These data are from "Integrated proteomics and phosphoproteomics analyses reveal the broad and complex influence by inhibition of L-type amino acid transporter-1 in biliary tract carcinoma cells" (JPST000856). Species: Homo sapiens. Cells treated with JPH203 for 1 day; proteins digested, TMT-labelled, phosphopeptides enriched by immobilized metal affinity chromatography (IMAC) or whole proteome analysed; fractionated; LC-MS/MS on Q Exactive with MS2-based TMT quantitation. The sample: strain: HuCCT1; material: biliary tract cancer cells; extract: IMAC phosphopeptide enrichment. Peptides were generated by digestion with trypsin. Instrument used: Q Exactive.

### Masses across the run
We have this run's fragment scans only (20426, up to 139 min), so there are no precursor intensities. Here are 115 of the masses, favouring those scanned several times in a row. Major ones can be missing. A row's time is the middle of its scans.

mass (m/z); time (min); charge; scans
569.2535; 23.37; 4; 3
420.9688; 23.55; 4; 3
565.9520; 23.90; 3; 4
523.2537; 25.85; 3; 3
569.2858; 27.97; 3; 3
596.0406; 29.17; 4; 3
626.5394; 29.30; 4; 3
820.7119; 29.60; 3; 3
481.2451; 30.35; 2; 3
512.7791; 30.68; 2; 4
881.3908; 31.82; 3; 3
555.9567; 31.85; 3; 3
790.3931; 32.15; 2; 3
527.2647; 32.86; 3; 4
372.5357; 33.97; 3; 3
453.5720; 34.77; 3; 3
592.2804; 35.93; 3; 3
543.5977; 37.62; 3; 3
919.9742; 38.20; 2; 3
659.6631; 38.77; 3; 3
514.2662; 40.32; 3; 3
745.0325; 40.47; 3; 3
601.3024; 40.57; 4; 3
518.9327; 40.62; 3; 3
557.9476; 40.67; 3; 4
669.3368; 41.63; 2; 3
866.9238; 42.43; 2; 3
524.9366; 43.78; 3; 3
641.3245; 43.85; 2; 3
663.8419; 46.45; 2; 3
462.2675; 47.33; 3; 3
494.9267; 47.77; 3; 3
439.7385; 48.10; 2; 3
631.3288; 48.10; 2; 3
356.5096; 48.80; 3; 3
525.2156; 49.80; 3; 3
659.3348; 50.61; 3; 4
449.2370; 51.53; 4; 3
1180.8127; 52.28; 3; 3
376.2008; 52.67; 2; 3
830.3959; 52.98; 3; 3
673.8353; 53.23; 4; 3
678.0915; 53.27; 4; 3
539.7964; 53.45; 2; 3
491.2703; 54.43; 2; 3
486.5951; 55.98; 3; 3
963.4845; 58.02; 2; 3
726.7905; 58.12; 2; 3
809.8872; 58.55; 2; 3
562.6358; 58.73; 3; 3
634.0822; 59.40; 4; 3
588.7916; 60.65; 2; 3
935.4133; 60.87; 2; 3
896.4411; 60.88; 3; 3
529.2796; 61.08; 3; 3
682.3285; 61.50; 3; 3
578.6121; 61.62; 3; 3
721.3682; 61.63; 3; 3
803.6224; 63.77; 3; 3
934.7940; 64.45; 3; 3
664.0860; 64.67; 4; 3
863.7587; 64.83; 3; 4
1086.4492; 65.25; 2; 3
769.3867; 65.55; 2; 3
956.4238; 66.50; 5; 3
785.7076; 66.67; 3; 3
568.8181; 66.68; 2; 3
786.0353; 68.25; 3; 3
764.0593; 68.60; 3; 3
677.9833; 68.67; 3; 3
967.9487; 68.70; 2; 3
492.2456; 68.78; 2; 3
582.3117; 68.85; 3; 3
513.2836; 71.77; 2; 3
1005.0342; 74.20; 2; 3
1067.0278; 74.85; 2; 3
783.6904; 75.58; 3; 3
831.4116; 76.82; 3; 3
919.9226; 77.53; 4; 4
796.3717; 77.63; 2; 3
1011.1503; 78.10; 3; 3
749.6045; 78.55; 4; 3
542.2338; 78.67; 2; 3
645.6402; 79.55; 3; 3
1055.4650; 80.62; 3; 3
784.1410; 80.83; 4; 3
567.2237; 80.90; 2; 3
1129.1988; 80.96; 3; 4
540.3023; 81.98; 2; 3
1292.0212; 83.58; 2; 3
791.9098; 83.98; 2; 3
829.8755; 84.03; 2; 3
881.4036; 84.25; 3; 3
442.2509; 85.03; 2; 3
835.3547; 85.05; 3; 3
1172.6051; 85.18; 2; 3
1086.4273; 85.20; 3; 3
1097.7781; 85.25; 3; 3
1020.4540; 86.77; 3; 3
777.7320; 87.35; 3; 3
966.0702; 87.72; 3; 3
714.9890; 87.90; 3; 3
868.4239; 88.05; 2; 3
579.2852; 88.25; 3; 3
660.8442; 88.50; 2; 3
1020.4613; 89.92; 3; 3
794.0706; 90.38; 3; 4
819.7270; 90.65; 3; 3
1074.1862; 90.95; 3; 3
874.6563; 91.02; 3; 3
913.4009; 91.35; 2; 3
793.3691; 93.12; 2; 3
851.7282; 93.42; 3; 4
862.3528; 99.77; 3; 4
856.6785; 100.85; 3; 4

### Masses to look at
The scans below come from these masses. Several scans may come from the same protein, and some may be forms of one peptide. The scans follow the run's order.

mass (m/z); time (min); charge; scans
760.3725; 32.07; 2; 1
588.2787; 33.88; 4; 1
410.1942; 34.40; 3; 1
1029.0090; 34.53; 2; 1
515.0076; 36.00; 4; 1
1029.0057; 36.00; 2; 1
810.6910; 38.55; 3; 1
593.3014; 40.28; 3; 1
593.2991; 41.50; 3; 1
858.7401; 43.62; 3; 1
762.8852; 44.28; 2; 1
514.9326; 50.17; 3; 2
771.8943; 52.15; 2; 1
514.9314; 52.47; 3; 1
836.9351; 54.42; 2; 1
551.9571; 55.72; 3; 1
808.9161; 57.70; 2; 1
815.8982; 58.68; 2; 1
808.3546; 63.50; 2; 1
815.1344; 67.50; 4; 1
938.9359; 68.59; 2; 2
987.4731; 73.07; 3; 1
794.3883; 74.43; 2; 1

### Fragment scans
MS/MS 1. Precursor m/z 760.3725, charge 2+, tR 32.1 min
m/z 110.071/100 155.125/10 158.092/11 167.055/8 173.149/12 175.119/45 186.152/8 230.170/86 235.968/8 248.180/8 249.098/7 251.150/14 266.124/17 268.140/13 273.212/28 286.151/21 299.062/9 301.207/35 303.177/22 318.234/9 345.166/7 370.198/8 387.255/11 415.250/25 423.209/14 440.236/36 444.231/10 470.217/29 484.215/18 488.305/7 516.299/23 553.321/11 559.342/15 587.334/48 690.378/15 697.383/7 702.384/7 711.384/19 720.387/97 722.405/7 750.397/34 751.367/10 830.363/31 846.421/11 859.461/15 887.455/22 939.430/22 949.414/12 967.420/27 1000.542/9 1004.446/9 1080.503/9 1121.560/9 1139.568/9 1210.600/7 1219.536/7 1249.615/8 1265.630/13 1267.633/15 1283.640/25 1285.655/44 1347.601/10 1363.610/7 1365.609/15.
First choice: (+229.16)-ANTAY(+79.97)HLHQR (0.99)
Protein: Erbin (ERBIN, Q96RT1)
Interpreted peaks: 110.071 imm(H); 230.170 cleaved tag; 587.334 b4; 175.119 y1; 440.236 y3; 301.207 b1; 830.363 b5; 273.212 a1; 967.420 b6; 415.250 b2; 516.299 b3; 303.177 y2; 939.430 a6; 286.151 y2-17; 711.384 p-98^2; 484.215 b6^2; 266.124 HQ internal; 690.378 y5; 559.342 a4; 251.150 HL internal; 423.209 y3-17; 949.414 b6-18; 553.321 y4; 158.092 y1-17; 387.255 a2; 751.367 p-18^2; 1080.503 b7; 1004.446 y7; 1219.536 y9; 488.305 a3

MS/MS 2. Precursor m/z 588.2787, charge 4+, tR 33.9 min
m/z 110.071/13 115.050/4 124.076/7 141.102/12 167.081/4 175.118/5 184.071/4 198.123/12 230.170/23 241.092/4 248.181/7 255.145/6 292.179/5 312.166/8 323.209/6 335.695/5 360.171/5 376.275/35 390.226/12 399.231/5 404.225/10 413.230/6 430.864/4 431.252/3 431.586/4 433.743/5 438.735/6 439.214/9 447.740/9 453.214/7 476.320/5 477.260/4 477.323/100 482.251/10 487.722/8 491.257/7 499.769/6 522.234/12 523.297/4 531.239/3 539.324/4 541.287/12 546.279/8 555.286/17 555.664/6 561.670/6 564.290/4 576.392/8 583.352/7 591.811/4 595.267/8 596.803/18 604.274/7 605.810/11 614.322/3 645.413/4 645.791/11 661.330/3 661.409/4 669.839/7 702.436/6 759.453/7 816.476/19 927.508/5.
First choice: (+229.16)-GRAS(+79.97)SHSSQTQGGGS(+79.97)VTK(+229.16) (0.95); or (+229.16)-GRASS(+79.97)HSSQTQGGGS(+79.97)VTK(+229.16) (0.05)
Protein: Prelamin-A/C (LMNA, P02545)
Interpreted peaks, assuming the first: 477.323 y2; 376.275 y1; 230.170 cleaved tag; 816.476 y7-98; 555.286 b9-98^2; 110.071 imm(H); 605.810 b10-98^2; 645.791 b10-18^2; 404.225 b6-98^2; 447.740 b7-98^2; 595.267 b9-18^2; 576.392 y3; 487.722 b7-18^2; 759.453 y6-98; 491.257 b8-98^2; 583.352 b4-98; 453.214 b6^2; 604.274 b9^2; 669.839 b11-98^2; 702.436 y5-98; 323.209 y4-98^2; 292.179 b4-98^2; 335.695 b5-98^2; 523.297 y9-98^2; 645.413 y4-98; 115.050 GG internal; 531.239 b8-18^2

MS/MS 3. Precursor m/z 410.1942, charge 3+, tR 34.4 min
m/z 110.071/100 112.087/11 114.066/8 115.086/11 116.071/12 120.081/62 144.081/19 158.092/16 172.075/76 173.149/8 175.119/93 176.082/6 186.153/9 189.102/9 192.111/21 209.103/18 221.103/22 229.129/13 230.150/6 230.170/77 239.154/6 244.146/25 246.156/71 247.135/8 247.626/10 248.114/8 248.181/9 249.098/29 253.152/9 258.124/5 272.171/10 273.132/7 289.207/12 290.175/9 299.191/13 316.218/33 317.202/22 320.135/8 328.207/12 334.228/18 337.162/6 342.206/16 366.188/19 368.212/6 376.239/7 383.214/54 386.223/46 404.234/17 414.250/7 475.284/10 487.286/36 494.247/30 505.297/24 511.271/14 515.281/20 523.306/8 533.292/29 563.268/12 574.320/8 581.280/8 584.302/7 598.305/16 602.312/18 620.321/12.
First choice: (+229.16)-SS(+79.97)FSQHAR (0.80); or (+229.16)-S(+79.97)SFSQHAR (0.15)
Protein: Prelamin-A/C (LMNA, P02545)
Interpreted peaks, assuming the first: 110.071 imm(H); 175.119 y1; 230.170 cleaved tag; 246.156 y2; 120.081 imm(F); 383.214 y3; 386.223 b2-98; 494.247 y4-17; 533.292 b3-98; 317.202 b1; 192.111 y3^2; 366.188 y3-17; 209.103 HA internal; 158.092 y1-17; 598.305 y5; 511.271 y4; 229.129 y2-17; 620.321 b4-98; 289.207 a1; 112.087 imm(R-17); 247.626 y4-17^2; 581.280 y5-17; 337.162 QHA internal

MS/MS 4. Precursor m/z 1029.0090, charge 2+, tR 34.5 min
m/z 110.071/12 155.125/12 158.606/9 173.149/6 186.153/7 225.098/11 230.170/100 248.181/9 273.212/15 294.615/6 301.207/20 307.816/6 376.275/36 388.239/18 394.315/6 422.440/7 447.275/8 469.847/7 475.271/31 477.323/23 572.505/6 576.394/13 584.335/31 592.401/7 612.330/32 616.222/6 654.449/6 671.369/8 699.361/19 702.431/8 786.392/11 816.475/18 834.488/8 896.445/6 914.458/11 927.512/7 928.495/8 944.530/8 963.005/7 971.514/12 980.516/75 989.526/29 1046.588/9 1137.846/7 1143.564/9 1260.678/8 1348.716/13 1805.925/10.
Compared with scan 2, this peptide measures about 293.08 Da lighter. Recurring here: that scan's y1, y2 and y3.
First choice: (+229.16)-ASSHSSQTQGGGS(+79.97)VTK(+229.16) (0.90); or (+229.16)-ASSHSSQT(+79.97)QGGGSVTK(+229.16) (0.10)
Protein: Prelamin-A/C (LMNA, P02545)
Interpreted peaks, assuming the first: 230.170 cleaved tag; 376.275 y1; 612.330 b4; 584.335 a4; 475.271 b3; 477.323 y2; 301.207 b1; 699.361 b5; 816.475 y7-98; 388.239 b2; 273.212 a1; 576.394 y3; 110.071 imm(H); 225.098 SH internal; 786.392 b6; 914.458 b7; 1143.564 b9; 671.369 a5; 1260.678 y11-98; 447.275 a3; 944.530 y8-98; 702.431 y5-98; 896.445 b7-18

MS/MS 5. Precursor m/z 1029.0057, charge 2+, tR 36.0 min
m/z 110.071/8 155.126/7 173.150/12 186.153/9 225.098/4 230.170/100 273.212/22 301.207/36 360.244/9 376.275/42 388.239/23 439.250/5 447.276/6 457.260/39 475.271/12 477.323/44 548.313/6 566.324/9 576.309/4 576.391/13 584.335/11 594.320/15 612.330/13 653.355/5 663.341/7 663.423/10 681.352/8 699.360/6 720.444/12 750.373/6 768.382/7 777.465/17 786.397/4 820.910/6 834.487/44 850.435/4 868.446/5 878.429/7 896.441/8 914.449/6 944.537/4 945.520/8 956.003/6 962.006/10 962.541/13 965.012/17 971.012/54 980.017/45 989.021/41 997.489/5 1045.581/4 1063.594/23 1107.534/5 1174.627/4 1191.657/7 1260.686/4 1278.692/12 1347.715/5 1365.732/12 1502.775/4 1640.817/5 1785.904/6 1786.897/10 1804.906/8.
Same precursor as scan 4. A modification may sit on another residue here, which would move the fragments between the two sites. Shared peaks include scan 4's b1, b2, b3, b4, b5, y1, y2 and y3.
First choice: (+229.16)-ASSHSS(+79.97)QTQGGGSVTK(+229.16) (0.75); or (+229.16)-ASSHSSQT(+79.97)QGGGSVTK(+229.16) (0.15); or (+229.16)-ASSHS(+79.97)SQTQGGGSVTK(+229.16) (0.05)
Protein: Prelamin-A/C (LMNA, P02545)
Interpreted peaks, assuming the first: 230.170 cleaved tag; 980.017 p-98^2; 834.487 y7; 477.323 y2; 376.275 y1; 457.260 b3-18; 301.207 b1; 1063.594 y9; 388.239 b2; 273.212 a1; 777.465 y6; 594.320 b4-18; 962.541 y8; 576.391 y3; 612.330 b4; 720.444 y5; 475.271 b3; 584.335 a4; 663.423 y4; 360.244 a2; 110.071 imm(H); 896.441 b7-98; 945.520 y8-17; 681.352 b5-18; 768.382 b6-98; 1191.657 y10; 699.360 b5; 447.276 a3; 997.489 b8-98; 1347.715 y12-98; 1174.627 y10-17; 1045.581 y9-18; 225.098 SH internal; 786.397 y14-98^2; 944.537 y8-18

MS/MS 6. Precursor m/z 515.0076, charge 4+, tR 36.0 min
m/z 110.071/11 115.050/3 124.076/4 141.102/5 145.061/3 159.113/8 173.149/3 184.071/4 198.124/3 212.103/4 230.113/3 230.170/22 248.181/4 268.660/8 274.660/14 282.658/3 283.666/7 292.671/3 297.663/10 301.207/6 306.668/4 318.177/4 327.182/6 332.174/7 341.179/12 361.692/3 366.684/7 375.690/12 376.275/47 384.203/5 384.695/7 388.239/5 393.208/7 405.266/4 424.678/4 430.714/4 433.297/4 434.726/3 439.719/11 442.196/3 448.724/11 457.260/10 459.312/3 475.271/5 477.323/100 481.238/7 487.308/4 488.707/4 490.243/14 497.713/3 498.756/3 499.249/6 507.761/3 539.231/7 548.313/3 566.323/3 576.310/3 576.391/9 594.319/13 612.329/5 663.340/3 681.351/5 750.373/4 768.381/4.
Same neutral mass as scan 4, in a different charge state. A modification may sit on another residue here, which would move the fragments between the two sites. The peaks in common include that scan's b1, b2, b3, b4, y1, y2 and y3.
First choice: (+229.16)-ASSHS(+79.97)SQTQGGGSVTK(+229.16) (0.90); or (+229.16)-ASSHSS(+79.97)QTQGGGSVTK(+229.16) (0.05)
Protein: Prelamin-A/C (LMNA, P02545)
Interpreted peaks, assuming the first: 477.323 y2; 376.275 y1; 230.170 cleaved tag; 594.319 b4-18; 341.179 b5-98^2; 110.071 imm(H); 448.724 b7-98^2; 297.663 b4-18^2; 457.260 b3-18; 576.391 y3; 539.231 b8-18^2; 384.695 b6-98^2; 301.207 b1; 499.249 b8-98^2; 388.239 b2; 681.351 b5-98; 612.329 b4; 475.271 b3; 768.381 b6-98; 212.103 QT-18 internal; 424.678 b6-18^2; 488.707 b7-18^2; 306.668 b4^2; 497.713 b7^2; 230.113 QT internal; 115.050 GG internal; 145.061 GS internal; 459.312 y2-18

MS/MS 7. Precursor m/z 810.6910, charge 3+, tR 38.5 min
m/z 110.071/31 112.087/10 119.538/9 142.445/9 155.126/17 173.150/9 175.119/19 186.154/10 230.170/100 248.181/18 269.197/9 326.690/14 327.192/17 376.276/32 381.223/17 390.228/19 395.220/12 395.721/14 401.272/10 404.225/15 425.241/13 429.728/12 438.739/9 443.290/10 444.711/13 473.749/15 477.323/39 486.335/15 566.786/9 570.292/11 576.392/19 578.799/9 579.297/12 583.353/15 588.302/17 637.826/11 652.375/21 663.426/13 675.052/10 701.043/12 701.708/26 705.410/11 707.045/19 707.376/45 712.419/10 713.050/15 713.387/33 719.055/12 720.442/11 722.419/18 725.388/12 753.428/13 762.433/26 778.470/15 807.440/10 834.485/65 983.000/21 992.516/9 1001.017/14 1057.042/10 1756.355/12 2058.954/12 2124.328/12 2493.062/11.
First choice: (+229.16)-GRAS(+79.97)SHS(+79.97)S(+79.97)QTQGGGSVTK(+229.16) (0.45); or (+229.16)-GRASS(+79.97)HS(+79.97)S(+79.97)QTQGGGSVTK(+229.16) (0.20); or (+229.16)-GRAS(+79.97)SHS(+79.97)SQT(+79.97)QGGGSVTK(+229.16) (0.15); or (+229.16)-GRAS(+79.97)SHSS(+79.97)QT(+79.97)QGGGSVTK(+229.16) (0.05); or something unlisted (0.15)
Protein: Prelamin-A/C (LMNA, P02545)
Interpreted peaks, assuming the first: 230.170 cleaved tag; 834.485 y7; 477.323 y2; 376.276 y1; 110.071 imm(H); 576.392 y3; 583.353 b4-98; 486.335 a3; 404.225 b6-98^2; 663.426 y4; 720.442 y5; 807.440 b6-98; 443.290 b2; 112.087 imm(R-17)

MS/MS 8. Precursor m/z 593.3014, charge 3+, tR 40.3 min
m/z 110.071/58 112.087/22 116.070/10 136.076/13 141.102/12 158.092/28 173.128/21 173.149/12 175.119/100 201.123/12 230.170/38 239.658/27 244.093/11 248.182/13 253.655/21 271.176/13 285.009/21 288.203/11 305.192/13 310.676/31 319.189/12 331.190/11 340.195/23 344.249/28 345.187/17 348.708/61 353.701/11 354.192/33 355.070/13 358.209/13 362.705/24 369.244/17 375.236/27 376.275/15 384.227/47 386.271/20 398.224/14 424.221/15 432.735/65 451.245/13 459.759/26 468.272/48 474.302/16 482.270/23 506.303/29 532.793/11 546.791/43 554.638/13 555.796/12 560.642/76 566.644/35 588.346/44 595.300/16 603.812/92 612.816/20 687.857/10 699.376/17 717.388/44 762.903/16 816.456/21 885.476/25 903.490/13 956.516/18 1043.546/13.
First choice: (+229.16)-RHNSAS(+79.97)VENVSLR (0.98)
Protein: Insulin receptor substrate 2 (IRS2, Q9Y4H2)
Interpreted peaks: 175.119 y1; 603.812 b9-98^2; 560.642 p-98^3; 432.735 b6-98^2; 110.071 imm(H); 717.388 y6; 588.346 y5; 546.791 b8-98^2; 230.170 cleaved tag; 354.192 b4-17^2; 310.676 b3-17^2; 506.303 b2-17; 158.092 y1-17; 375.236 y3; 885.476 y8-98; 362.705 b4^2; 482.270 b7-98^2; 112.087 imm(R-17); 253.655 b2-17^2; 816.456 y7; 173.128 SL-28 internal; 386.271 b1; 956.516 y9-98; 699.376 y6-18; 474.302 y4; 398.224 b5^2; 1043.546 y10-98; 358.209 y3-17; 271.176 y2-17; 201.123 SL internal; 319.189 b3^2; 244.093 EN internal; 353.701 b4-18^2; 288.203 y2

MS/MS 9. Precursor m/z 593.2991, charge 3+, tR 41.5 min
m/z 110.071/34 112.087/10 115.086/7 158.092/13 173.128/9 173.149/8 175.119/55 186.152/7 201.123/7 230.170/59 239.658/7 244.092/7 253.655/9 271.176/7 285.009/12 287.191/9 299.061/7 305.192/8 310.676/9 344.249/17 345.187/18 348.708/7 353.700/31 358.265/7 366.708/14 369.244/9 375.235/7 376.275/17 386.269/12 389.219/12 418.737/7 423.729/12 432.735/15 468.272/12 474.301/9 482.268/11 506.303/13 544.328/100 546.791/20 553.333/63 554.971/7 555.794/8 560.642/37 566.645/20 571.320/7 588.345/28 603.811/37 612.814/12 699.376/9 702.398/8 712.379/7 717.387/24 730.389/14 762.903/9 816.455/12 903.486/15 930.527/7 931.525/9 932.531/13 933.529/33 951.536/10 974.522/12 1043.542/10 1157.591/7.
The same precursor as scan 8. A modification may sit on another residue here, which would move the fragments between the two sites. Shared peaks include that scan's b1, y1, y3, y4, y5, y6 and y7.
First choice: (+229.16)-RHNS(+79.97)ASVENVSLR (0.99)
Protein: Insulin receptor substrate 2 (IRS2, Q9Y4H2)
Interpreted peaks: 230.170 cleaved tag; 175.119 y1; 603.811 b9-98^2; 560.642 p-98^3; 110.071 imm(H); 353.700 b4-98^2; 588.345 y5; 717.387 y6; 546.791 b8-98^2; 903.486 y8; 432.735 b6-98^2; 158.092 y1-17; 506.303 b2-17; 974.522 y9; 389.219 b5-98^2; 816.455 y7; 386.269 b1; 482.268 b7-98^2; 1043.542 y10-98; 112.087 imm(R-17); 253.655 b2-17^2; 173.128 SL-28 internal; 699.376 y6-18; 310.676 b3-17^2; 474.301 y4; 244.092 EN internal; 201.123 SL internal; 375.235 y3; 571.320 y5-17; 271.176 y2-17; 1157.591 y11-98

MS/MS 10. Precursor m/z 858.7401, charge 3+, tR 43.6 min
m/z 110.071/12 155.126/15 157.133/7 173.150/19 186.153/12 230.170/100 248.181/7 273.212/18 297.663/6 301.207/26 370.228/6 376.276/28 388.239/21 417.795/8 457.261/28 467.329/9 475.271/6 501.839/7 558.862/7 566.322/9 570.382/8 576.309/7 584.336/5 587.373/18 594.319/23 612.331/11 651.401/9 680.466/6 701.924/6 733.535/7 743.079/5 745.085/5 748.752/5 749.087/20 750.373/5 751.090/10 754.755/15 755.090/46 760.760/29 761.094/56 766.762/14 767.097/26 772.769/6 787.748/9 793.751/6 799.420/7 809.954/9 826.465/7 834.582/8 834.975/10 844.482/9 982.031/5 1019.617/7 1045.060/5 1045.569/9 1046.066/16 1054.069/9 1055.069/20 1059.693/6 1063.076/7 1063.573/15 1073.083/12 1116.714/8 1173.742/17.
Relative to scan 4, this peptide measures about 517.20 Da heavier. Recurring here: scan 4's b1, b2, b3, b4 and y1.
First choice: (+229.16)-ASSHS(+79.97)S(+79.97)QTQGGGS(+79.97)VTK(+229.16)K(+229.16) (0.80); or (+229.16)-ASSHS(+79.97)SQT(+79.97)QGGGS(+79.97)VTK(+229.16)K(+229.16) (0.05); or something unlisted (0.15)
Protein: Prelamin-A/C (LMNA, P02545)
Interpreted peaks, assuming the first: 230.170 cleaved tag; 457.261 b3-18; 376.276 y1; 301.207 b1; 594.319 b4-18; 388.239 b2; 273.212 a1; 587.373 y8-98^2; 1173.742 y8-98; 110.071 imm(H); 612.331 b4; 467.329 y4^2; 651.401 y9-98^2; 417.795 y3^2; 1116.714 y7-98; 834.582 y3; 558.862 y7-98^2; 733.535 y2; 501.839 y5-98^2; 475.271 b3; 1059.693 y6-98; 297.663 b4-18^2; 370.228 b2-18; 701.924 y10-98^2; 584.336 a4

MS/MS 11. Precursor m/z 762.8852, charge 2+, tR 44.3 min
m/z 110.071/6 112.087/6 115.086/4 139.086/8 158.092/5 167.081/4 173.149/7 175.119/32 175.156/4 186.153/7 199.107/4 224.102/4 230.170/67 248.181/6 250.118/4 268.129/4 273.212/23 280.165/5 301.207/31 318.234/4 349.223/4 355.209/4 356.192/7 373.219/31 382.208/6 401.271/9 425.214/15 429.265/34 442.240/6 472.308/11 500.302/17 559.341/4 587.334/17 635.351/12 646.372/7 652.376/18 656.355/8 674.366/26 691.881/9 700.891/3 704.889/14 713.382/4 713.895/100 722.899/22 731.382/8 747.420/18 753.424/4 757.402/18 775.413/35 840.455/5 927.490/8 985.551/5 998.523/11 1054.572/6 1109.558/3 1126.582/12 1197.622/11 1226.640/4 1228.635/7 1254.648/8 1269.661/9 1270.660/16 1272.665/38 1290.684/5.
First choice: (+229.16)-AQASSTPLS(+79.97)PTR (0.99)
Protein: Prelamin-A/C (LMNA, P02545)
Interpreted peaks: 713.895 p-98^2; 230.170 cleaved tag; 775.413 b6; 429.265 b2; 175.119 y1; 301.207 b1; 373.219 y3; 674.366 b5; 273.212 a1; 757.402 b6-18; 652.376 y6-98; 747.420 a6; 587.334 b4; 500.302 b3; 1126.582 y11-98; 472.308 a3; 998.523 y10-98; 401.271 a2; 927.490 y9-98; 656.355 b5-18; 356.192 y3-17; 646.372 a5; 1054.572 b9-98; 112.087 imm(R-17); 442.240 y4-98; 840.455 y8-98; 158.092 y1-17; 985.551 b8; 753.424 y7-98; 559.341 a4; 355.209 y3-18; 199.107 TP internal

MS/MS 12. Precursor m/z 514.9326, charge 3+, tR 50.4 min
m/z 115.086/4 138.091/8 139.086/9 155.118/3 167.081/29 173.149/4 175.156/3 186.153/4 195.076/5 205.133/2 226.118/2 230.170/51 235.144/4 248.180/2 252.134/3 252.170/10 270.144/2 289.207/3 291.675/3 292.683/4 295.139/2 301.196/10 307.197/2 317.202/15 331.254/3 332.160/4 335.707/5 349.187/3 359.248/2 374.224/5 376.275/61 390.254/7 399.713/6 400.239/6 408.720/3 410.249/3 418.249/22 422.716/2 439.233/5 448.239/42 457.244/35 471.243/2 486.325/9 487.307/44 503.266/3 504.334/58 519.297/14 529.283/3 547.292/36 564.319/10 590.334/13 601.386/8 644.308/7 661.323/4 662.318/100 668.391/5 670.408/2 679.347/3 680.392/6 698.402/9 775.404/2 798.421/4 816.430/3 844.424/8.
First choice: (+229.16)-STEDLS(+79.97)PQK(+229.16) (0.99)
Protein: Erbin (ERBIN, Q96RT1)
Interpreted peaks: 662.318 b4; 376.275 y1; 504.334 y2; 230.170 cleaved tag; 487.307 y2-17; 547.292 b3; 418.249 b2; 317.202 b1; 519.297 a3; 301.196 y3^2; 486.325 y2-18; 844.424 b6-98; 601.386 y3; 644.308 b4-18; 390.254 a2; 400.239 b2-18; 335.707 y4-98^2; 292.683 y3-17^2; 289.207 a1; 529.283 b3-18; 226.118 PQ internal; 359.248 y1-17; 670.408 y4-98; 775.404 b5

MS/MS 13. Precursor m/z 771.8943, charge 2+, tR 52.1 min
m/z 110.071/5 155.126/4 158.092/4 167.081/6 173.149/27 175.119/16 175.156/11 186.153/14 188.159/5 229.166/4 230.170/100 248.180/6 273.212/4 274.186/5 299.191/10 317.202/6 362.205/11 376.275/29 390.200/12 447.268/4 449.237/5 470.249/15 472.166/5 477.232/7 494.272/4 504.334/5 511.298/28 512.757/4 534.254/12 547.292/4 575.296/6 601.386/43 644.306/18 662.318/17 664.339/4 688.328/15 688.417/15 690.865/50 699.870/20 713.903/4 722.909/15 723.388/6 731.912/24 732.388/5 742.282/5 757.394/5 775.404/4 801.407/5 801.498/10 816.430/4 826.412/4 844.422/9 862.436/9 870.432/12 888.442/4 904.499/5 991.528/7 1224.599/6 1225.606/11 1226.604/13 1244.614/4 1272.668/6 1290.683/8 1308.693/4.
Same neutral mass as scan 12, in a different charge state, but 2 min later. A modification may sit on another residue here, which would move the fragments between the two sites. Recurring here: that scan's b1, y1, y2 and y3.
First choice: (+229.16)-ST(+79.97)EDLSPQK(+229.16) (0.85); or (+229.16)-S(+79.97)TEDLSPQK(+229.16) (0.10)
Protein: Erbin (ERBIN, Q96RT1)
Interpreted peaks, assuming the first: 230.170 cleaved tag; 601.386 y3; 376.275 y1; 644.306 b4-98; 688.417 y4; 722.909 p-98^2; 801.498 y5; 844.422 b6-98; 317.202 b1; 504.334 y2; 757.394 b5-98; 742.282 b4

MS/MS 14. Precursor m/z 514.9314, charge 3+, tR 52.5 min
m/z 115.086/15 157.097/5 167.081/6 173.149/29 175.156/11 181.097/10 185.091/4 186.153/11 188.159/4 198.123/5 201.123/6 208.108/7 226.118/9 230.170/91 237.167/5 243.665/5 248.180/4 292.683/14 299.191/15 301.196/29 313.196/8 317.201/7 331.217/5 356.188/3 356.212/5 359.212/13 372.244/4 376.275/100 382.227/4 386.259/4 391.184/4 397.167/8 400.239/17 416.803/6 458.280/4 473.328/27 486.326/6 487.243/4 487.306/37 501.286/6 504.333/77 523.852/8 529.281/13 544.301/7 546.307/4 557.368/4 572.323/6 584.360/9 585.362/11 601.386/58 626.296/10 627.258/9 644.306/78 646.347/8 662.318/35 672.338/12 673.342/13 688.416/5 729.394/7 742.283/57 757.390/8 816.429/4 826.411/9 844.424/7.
The same neutral mass as scan 13, at another charge and at about the same time. A modification may sit on another residue here, which would move the fragments between the two sites. Recurring here: scan 13's b4, y1, y2, y3 and y4.
First choice: (+229.16)-S(+79.97)TEDLSPQK(+229.16) (0.55); or (+229.16)-ST(+79.97)EDLSPQK(+229.16) (0.45)
Protein: Erbin (ERBIN, Q96RT1)
Interpreted peaks, assuming the first: 376.275 y1; 230.170 cleaved tag; 644.306 b4-98; 504.333 y2; 601.386 y3; 742.283 b4; 487.306 y2-17; 301.196 y3^2; 400.239 b2-98; 292.683 y3-17^2; 529.281 b3-98; 627.258 b3; 226.118 PQ internal; 584.360 y3-17; 397.167 b1; 757.390 b5-98; 844.424 b6-98; 486.326 y2-18; 201.123 LS internal; 167.081 SP-18 internal; 157.097 SP-28 internal; 198.123 PQ-28 internal; 688.416 y4; 185.091 SP internal

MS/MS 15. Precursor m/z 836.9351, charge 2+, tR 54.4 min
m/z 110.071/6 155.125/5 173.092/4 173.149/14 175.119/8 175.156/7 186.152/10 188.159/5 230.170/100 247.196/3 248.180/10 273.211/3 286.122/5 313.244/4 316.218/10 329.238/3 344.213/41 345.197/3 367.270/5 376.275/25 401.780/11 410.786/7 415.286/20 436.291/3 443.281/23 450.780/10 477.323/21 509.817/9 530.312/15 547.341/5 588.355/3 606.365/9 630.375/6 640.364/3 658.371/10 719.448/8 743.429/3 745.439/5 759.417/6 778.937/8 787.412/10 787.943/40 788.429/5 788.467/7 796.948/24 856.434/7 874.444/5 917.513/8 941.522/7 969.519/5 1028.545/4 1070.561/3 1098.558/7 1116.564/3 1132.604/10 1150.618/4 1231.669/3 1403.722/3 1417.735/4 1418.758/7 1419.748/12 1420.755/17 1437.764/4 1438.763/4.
First choice: (+229.16)-NVSQES(+79.97)LETK(+229.16) (0.99)
Protein: Telomere-associated protein RIF1 (RIF1, Q5UIP0)
Interpreted peaks: 230.170 cleaved tag; 344.213 b1; 787.943 p-98^2; 376.275 y1; 443.281 b2; 477.323 y2; 415.286 a2; 530.312 b3; 658.371 b4; 316.218 a1; 787.412 b5; 1132.604 y8-98; 606.365 y3; 917.513 y6-98; 719.448 y4; 1098.558 b8-98; 856.434 b6-98; 788.467 y5-98; 759.417 a5; 630.375 a4; 969.519 b7-98; 640.364 b4-18; 588.355 y3-18; 1231.669 y9-98

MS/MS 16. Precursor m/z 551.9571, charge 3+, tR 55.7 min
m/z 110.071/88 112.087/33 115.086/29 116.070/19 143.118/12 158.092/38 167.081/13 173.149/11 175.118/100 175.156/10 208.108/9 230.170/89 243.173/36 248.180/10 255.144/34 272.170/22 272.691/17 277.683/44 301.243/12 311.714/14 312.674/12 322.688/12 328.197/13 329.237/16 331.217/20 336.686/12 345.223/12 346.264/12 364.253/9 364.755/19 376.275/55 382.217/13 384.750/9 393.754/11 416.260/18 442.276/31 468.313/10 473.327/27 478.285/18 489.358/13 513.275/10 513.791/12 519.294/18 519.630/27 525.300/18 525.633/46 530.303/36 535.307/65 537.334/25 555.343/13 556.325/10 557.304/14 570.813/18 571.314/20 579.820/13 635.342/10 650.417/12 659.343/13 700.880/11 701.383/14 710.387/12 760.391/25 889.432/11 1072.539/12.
First choice: (+229.16)-VRS(+79.97)LETENAGLR (0.99)
Protein: Prelamin-A/C (LMNA, P02545)
Interpreted peaks: 175.118 y1; 230.170 cleaved tag; 277.683 b3-98^2; 158.092 y1-17; 243.173 b2^2; 530.303 y5; 112.087 imm(R-17); 519.630 p-98^3+i; 760.391 y7; 571.314 b8-98^2+i; 570.813 b8-98^2; 416.260 y4; 519.294 p-98^3; 329.237 b1; 328.197 y3-17; 659.343 y6; 345.223 y3; 513.791 b7-98^2; 301.243 a1; 889.432 y8; 513.275 y5-17; 468.313 b2-17

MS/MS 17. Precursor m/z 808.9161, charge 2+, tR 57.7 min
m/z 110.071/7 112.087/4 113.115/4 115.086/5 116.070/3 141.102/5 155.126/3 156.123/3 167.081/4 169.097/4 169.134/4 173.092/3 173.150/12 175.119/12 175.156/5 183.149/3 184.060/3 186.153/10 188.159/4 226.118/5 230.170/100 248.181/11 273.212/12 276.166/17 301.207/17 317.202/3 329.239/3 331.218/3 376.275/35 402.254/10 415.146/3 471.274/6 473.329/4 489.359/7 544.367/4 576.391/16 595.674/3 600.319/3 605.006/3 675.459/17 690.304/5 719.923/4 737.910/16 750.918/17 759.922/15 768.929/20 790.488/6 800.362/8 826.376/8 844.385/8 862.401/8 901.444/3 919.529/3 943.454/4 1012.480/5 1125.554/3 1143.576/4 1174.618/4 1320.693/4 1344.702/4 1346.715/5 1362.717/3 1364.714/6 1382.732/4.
First choice: (+229.16)-ATS(+79.97)EEDVSIK(+229.16) (0.98)
Protein: Telomere-associated protein RIF1 (RIF1, Q5UIP0)
Interpreted peaks: 230.170 cleaved tag; 376.275 y1; 675.459 y4; 301.207 b1; 576.391 y3; 759.922 p-98^2; 273.212 a1; 402.254 b2; 844.385 b6-98; 489.359 y2; 471.274 b3-98; 790.488 y5; 943.454 b7-98; 1143.576 b9-98; 600.319 b4-98; 919.529 y6

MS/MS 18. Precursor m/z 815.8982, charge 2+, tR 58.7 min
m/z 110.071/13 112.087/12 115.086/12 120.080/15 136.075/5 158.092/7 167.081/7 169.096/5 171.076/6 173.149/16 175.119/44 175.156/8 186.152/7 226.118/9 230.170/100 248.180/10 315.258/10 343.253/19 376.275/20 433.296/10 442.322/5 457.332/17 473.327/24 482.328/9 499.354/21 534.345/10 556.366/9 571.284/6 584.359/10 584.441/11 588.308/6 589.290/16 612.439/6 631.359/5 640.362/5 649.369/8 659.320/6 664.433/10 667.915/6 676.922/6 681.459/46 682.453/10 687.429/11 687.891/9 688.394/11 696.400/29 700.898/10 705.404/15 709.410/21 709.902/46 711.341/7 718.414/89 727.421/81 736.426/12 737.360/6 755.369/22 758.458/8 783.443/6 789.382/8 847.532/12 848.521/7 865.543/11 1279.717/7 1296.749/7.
First choice: (+229.16)-LRLS(+79.97)PS(+79.97)PTSQR (0.85); or something unlisted (0.15)
Protein: Prelamin-A/C (LMNA, P02545)
Interpreted peaks: 230.170 cleaved tag; 681.459 b4-98; 175.119 y1; 499.354 b2; 343.253 b1; 112.087 imm(R-17); 584.441 a3; 315.258 a1; 482.328 b2-17; 158.092 y1-17; 612.439 b3; 588.308 y5; 571.284 y5-17

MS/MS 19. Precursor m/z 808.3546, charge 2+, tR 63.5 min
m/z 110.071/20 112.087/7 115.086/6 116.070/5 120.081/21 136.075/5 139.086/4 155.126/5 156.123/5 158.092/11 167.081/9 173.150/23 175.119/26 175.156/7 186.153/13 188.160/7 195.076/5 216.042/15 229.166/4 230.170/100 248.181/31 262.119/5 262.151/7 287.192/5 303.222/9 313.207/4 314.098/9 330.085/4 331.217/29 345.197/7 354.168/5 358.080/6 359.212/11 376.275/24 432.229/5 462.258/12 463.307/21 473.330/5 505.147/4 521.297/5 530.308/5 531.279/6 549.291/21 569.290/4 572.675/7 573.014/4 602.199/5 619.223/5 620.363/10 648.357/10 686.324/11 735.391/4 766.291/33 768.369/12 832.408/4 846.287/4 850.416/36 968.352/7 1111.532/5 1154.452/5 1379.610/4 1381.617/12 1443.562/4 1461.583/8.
First choice: (+229.16)-TMSVSDFNY(+79.97)SR (0.99)
Protein: Erbin (ERBIN, Q96RT1)
Interpreted peaks: 230.170 cleaved tag; 850.416 b6; 766.291 y5; 331.217 b1; 175.119 y1; 549.291 b3; 120.081 imm(F); 216.042 imm(Y(ph)); 462.258 b2; 158.092 y1-17; 648.357 b4; 620.363 a4; 303.222 a1; 112.087 imm(R-17); 968.352 y7; 262.151 y2; 531.279 b3-18; 1154.452 y9; 521.297 a3; 136.075 imm(Y); 1111.532 b8; 619.223 y4; 602.199 y4-17; 832.408 b6-18; 735.391 b5; 505.147 FNY(+79.97) internal

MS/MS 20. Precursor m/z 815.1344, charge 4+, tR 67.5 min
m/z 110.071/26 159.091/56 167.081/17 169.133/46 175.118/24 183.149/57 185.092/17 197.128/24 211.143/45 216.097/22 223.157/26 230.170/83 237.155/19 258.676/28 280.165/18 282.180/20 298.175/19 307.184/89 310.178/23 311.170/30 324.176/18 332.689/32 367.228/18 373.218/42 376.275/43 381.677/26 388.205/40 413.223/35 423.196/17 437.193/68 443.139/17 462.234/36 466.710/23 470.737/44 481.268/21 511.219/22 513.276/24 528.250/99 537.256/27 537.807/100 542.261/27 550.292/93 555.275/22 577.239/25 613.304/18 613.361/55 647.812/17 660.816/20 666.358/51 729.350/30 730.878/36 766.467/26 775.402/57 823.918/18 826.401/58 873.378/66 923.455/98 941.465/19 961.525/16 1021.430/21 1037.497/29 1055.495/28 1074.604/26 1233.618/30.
First choice: (+229.16)-RSAS(+79.97)PDDDLGSSNWEAADLGNEERK(+229.16) (0.95)
Protein: Small acidic protein (SMAP, O00193)
Interpreted peaks: 537.807 y7^2; 528.250 b8-98^2; 307.184 b4-98^2; 230.170 cleaved tag; 159.091 imm(W); 613.361 b4-98; 666.358 y10^2; 470.737 b7-98^2; 376.275 y1; 730.878 y11^2; 413.223 b6-98^2; 1055.495 b8-98; 1074.604 y7; 577.239 b8^2; 481.268 y6^2; 237.155 b2^2; 613.304 b10-98^2; 823.918 y12^2; 443.139 PDDD internal; 961.525 y6

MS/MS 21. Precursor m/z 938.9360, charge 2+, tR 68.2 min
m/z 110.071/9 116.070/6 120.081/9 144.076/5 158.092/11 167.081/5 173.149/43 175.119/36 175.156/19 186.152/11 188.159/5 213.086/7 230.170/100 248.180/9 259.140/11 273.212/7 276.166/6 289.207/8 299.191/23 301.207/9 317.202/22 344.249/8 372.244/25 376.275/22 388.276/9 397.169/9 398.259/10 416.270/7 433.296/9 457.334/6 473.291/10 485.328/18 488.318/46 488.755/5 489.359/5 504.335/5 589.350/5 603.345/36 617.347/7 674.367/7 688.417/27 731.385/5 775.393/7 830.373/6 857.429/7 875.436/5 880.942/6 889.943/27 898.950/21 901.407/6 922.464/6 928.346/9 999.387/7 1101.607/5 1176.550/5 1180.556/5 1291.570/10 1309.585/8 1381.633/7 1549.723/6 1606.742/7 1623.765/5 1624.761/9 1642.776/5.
First choice: (+229.16)-SVGGSGGGS(+79.97)FGDNLVTR with an M+1 precursor (0.90)
Protein: Prelamin-A/C (LMNA, P02545)
Interpreted peaks: 230.170 cleaved tag; 488.318 y4; 175.119 y1; 317.202 b1; 259.140 y2-17; 158.092 y1-17; 398.259 b2-18; 473.291 b3; 120.081 imm(F); 388.276 a2; 289.207 a1; 416.270 b2; 674.367 b6; 857.429 b9-98; 617.347 b5; 276.166 y2; 1176.550 b12-98; 731.385 b7; 589.350 a5

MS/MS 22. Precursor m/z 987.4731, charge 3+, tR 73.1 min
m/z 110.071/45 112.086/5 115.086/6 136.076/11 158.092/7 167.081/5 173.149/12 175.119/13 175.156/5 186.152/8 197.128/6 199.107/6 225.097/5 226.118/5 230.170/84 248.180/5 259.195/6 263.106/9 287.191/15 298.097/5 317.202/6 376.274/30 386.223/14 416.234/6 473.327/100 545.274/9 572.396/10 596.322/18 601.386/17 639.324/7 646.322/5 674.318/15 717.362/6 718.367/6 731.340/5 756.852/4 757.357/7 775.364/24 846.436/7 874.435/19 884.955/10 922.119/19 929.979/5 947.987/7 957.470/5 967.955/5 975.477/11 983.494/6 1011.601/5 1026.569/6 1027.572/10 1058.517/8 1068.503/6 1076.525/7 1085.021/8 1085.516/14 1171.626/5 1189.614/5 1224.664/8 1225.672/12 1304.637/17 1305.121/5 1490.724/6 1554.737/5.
First choice: (+229.16)-GEEETVTTLDYSHC(+57.02)S(+79.97)LEQVPK(+229.16) (0.99)
Protein: Erbin (ERBIN, Q96RT1)
Interpreted peaks: 473.327 y2; 230.170 cleaved tag; 110.071 imm(H); 376.274 y1; 775.364 b5; 874.435 b6; 1304.637 b10; 287.191 b1; 674.318 b4; 136.076 imm(Y); 975.477 b7; 572.396 y3; 545.274 b3; 1058.517 b8-18; 757.357 b5-18; 1076.525 b8; 846.436 a6; 259.195 a1; 416.234 b2; 197.128 VP internal; 957.470 b7-18; 646.322 a4; 1554.737 b12; 1189.614 b9; 298.097 HC(+57.02) internal; 225.097 SH internal; 1011.601 y7-98

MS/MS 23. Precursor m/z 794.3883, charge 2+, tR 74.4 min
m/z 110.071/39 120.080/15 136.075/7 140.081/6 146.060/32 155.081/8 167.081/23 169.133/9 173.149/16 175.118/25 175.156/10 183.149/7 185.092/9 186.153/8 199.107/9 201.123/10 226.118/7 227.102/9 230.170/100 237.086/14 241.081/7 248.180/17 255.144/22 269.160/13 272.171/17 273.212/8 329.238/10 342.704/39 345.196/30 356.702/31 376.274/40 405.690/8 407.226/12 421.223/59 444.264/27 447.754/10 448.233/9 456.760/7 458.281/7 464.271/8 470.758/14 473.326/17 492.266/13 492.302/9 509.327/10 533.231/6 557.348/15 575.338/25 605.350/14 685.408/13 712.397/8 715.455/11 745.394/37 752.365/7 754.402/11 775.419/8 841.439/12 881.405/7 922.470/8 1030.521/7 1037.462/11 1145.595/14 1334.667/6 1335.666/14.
First choice: (+229.16)-DFLTSENS(+79.97)LPR (0.75); or (+229.16)-DFLTS(+79.97)ENSLPR (0.15); or (+229.16)-DFLT(+79.97)SENSLPR (0.10)
Protein: Breast cancer type 2 susceptibility protein (BRCA2, P51587)
Interpreted peaks, assuming the first: 230.170 cleaved tag; 745.394 p-98^2; 345.196 b1; 175.118 y1; 255.144 y2-17; 272.171 y2; 120.080 imm(F); 605.350 b3; 1145.595 y10-98; 492.266 b2; 922.470 b6; 775.419 b5-18; 464.271 a2

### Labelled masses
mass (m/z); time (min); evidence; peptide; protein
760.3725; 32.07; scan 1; (+229.16)-ANTAY(+79.97)HLHQR; ERBIN
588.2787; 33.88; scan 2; (+229.16)-GRAS(+79.97)SHSSQTQGGGS(+79.97)VTK(+229.16) (site uncertain); LMNA
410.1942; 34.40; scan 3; (+229.16)-SS(+79.97)FSQHAR (site uncertain); LMNA
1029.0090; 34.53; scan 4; (+229.16)-ASSHSSQTQGGGS(+79.97)VTK(+229.16) (site uncertain); LMNA
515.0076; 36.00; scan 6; (+229.16)-ASSHS(+79.97)SQTQGGGSVTK(+229.16) (site uncertain); LMNA
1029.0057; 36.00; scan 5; (+229.16)-ASSHSS(+79.97)QTQGGGSVTK(+229.16) (site uncertain); LMNA
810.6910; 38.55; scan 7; (+229.16)-GRAS(+79.97)SHS(+79.97)S(+79.97)QTQGGGSVTK(+229.16) (site uncertain); LMNA
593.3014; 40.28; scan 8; (+229.16)-RHNSAS(+79.97)VENVSLR; IRS2
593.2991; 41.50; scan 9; (+229.16)-RHNS(+79.97)ASVENVSLR; IRS2
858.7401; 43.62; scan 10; (+229.16)-ASSHS(+79.97)S(+79.97)QTQGGGS(+79.97)VTK(+229.16)K(+229.16) (site uncertain); LMNA
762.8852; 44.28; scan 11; (+229.16)-AQASSTPLS(+79.97)PTR; LMNA
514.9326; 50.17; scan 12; (+229.16)-STEDLS(+79.97)PQK(+229.16); ERBIN
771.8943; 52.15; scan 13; (+229.16)-ST(+79.97)EDLSPQK(+229.16) (site uncertain); ERBIN
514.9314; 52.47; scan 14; (+229.16)-S(+79.97)TEDLSPQK(+229.16) (site uncertain); ERBIN
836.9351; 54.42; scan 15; (+229.16)-NVSQES(+79.97)LETK(+229.16); RIF1
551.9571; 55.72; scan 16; (+229.16)-VRS(+79.97)LETENAGLR; LMNA
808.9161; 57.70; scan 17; (+229.16)-ATS(+79.97)EEDVSIK(+229.16); RIF1
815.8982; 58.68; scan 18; (+229.16)-LRLS(+79.97)PS(+79.97)PTSQR; LMNA
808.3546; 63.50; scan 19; (+229.16)-TMSVSDFNY(+79.97)SR; ERBIN
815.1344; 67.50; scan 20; (+229.16)-RSAS(+79.97)PDDDLGSSNWEAADLGNEERK(+229.16); SMAP
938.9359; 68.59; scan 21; (+229.16)-SVGGSGGGS(+79.97)FGDNLVTR with an M+1 precursor; LMNA
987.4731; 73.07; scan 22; (+229.16)-GEEETVTTLDYSHC(+57.02)S(+79.97)LEQVPK(+229.16); ERBIN
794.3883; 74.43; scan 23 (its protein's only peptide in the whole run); (+229.16)-DFLTSENS(+79.97)LPR (site uncertain); BRCA2 (rests on one peptide)

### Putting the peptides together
- Scans 1, 12, 13, 14, 19 and 22: 4 peptides of Erbin (ERBIN, Q96RT1). These scans cover residues 19-39, 852-860, 1038-1047 and 1156-1166 of its 1412 residues.
- Scans 2, 3, 4, 5, 6, 7, 10, 11, 16, 18 and 21: 8 peptides of Prelamin-A/C (LMNA, P02545). These scans cover residues 14-25, 49-60, 387-397, 400-418, 428-435 and 628-644 of its 664 residues.
- Scans 15 and 17: 2 peptides of Telomere-associated protein RIF1 (RIF1, Q5UIP0). These scans cover residues 1606-1615 and 1871-1880 of its 2472 residues.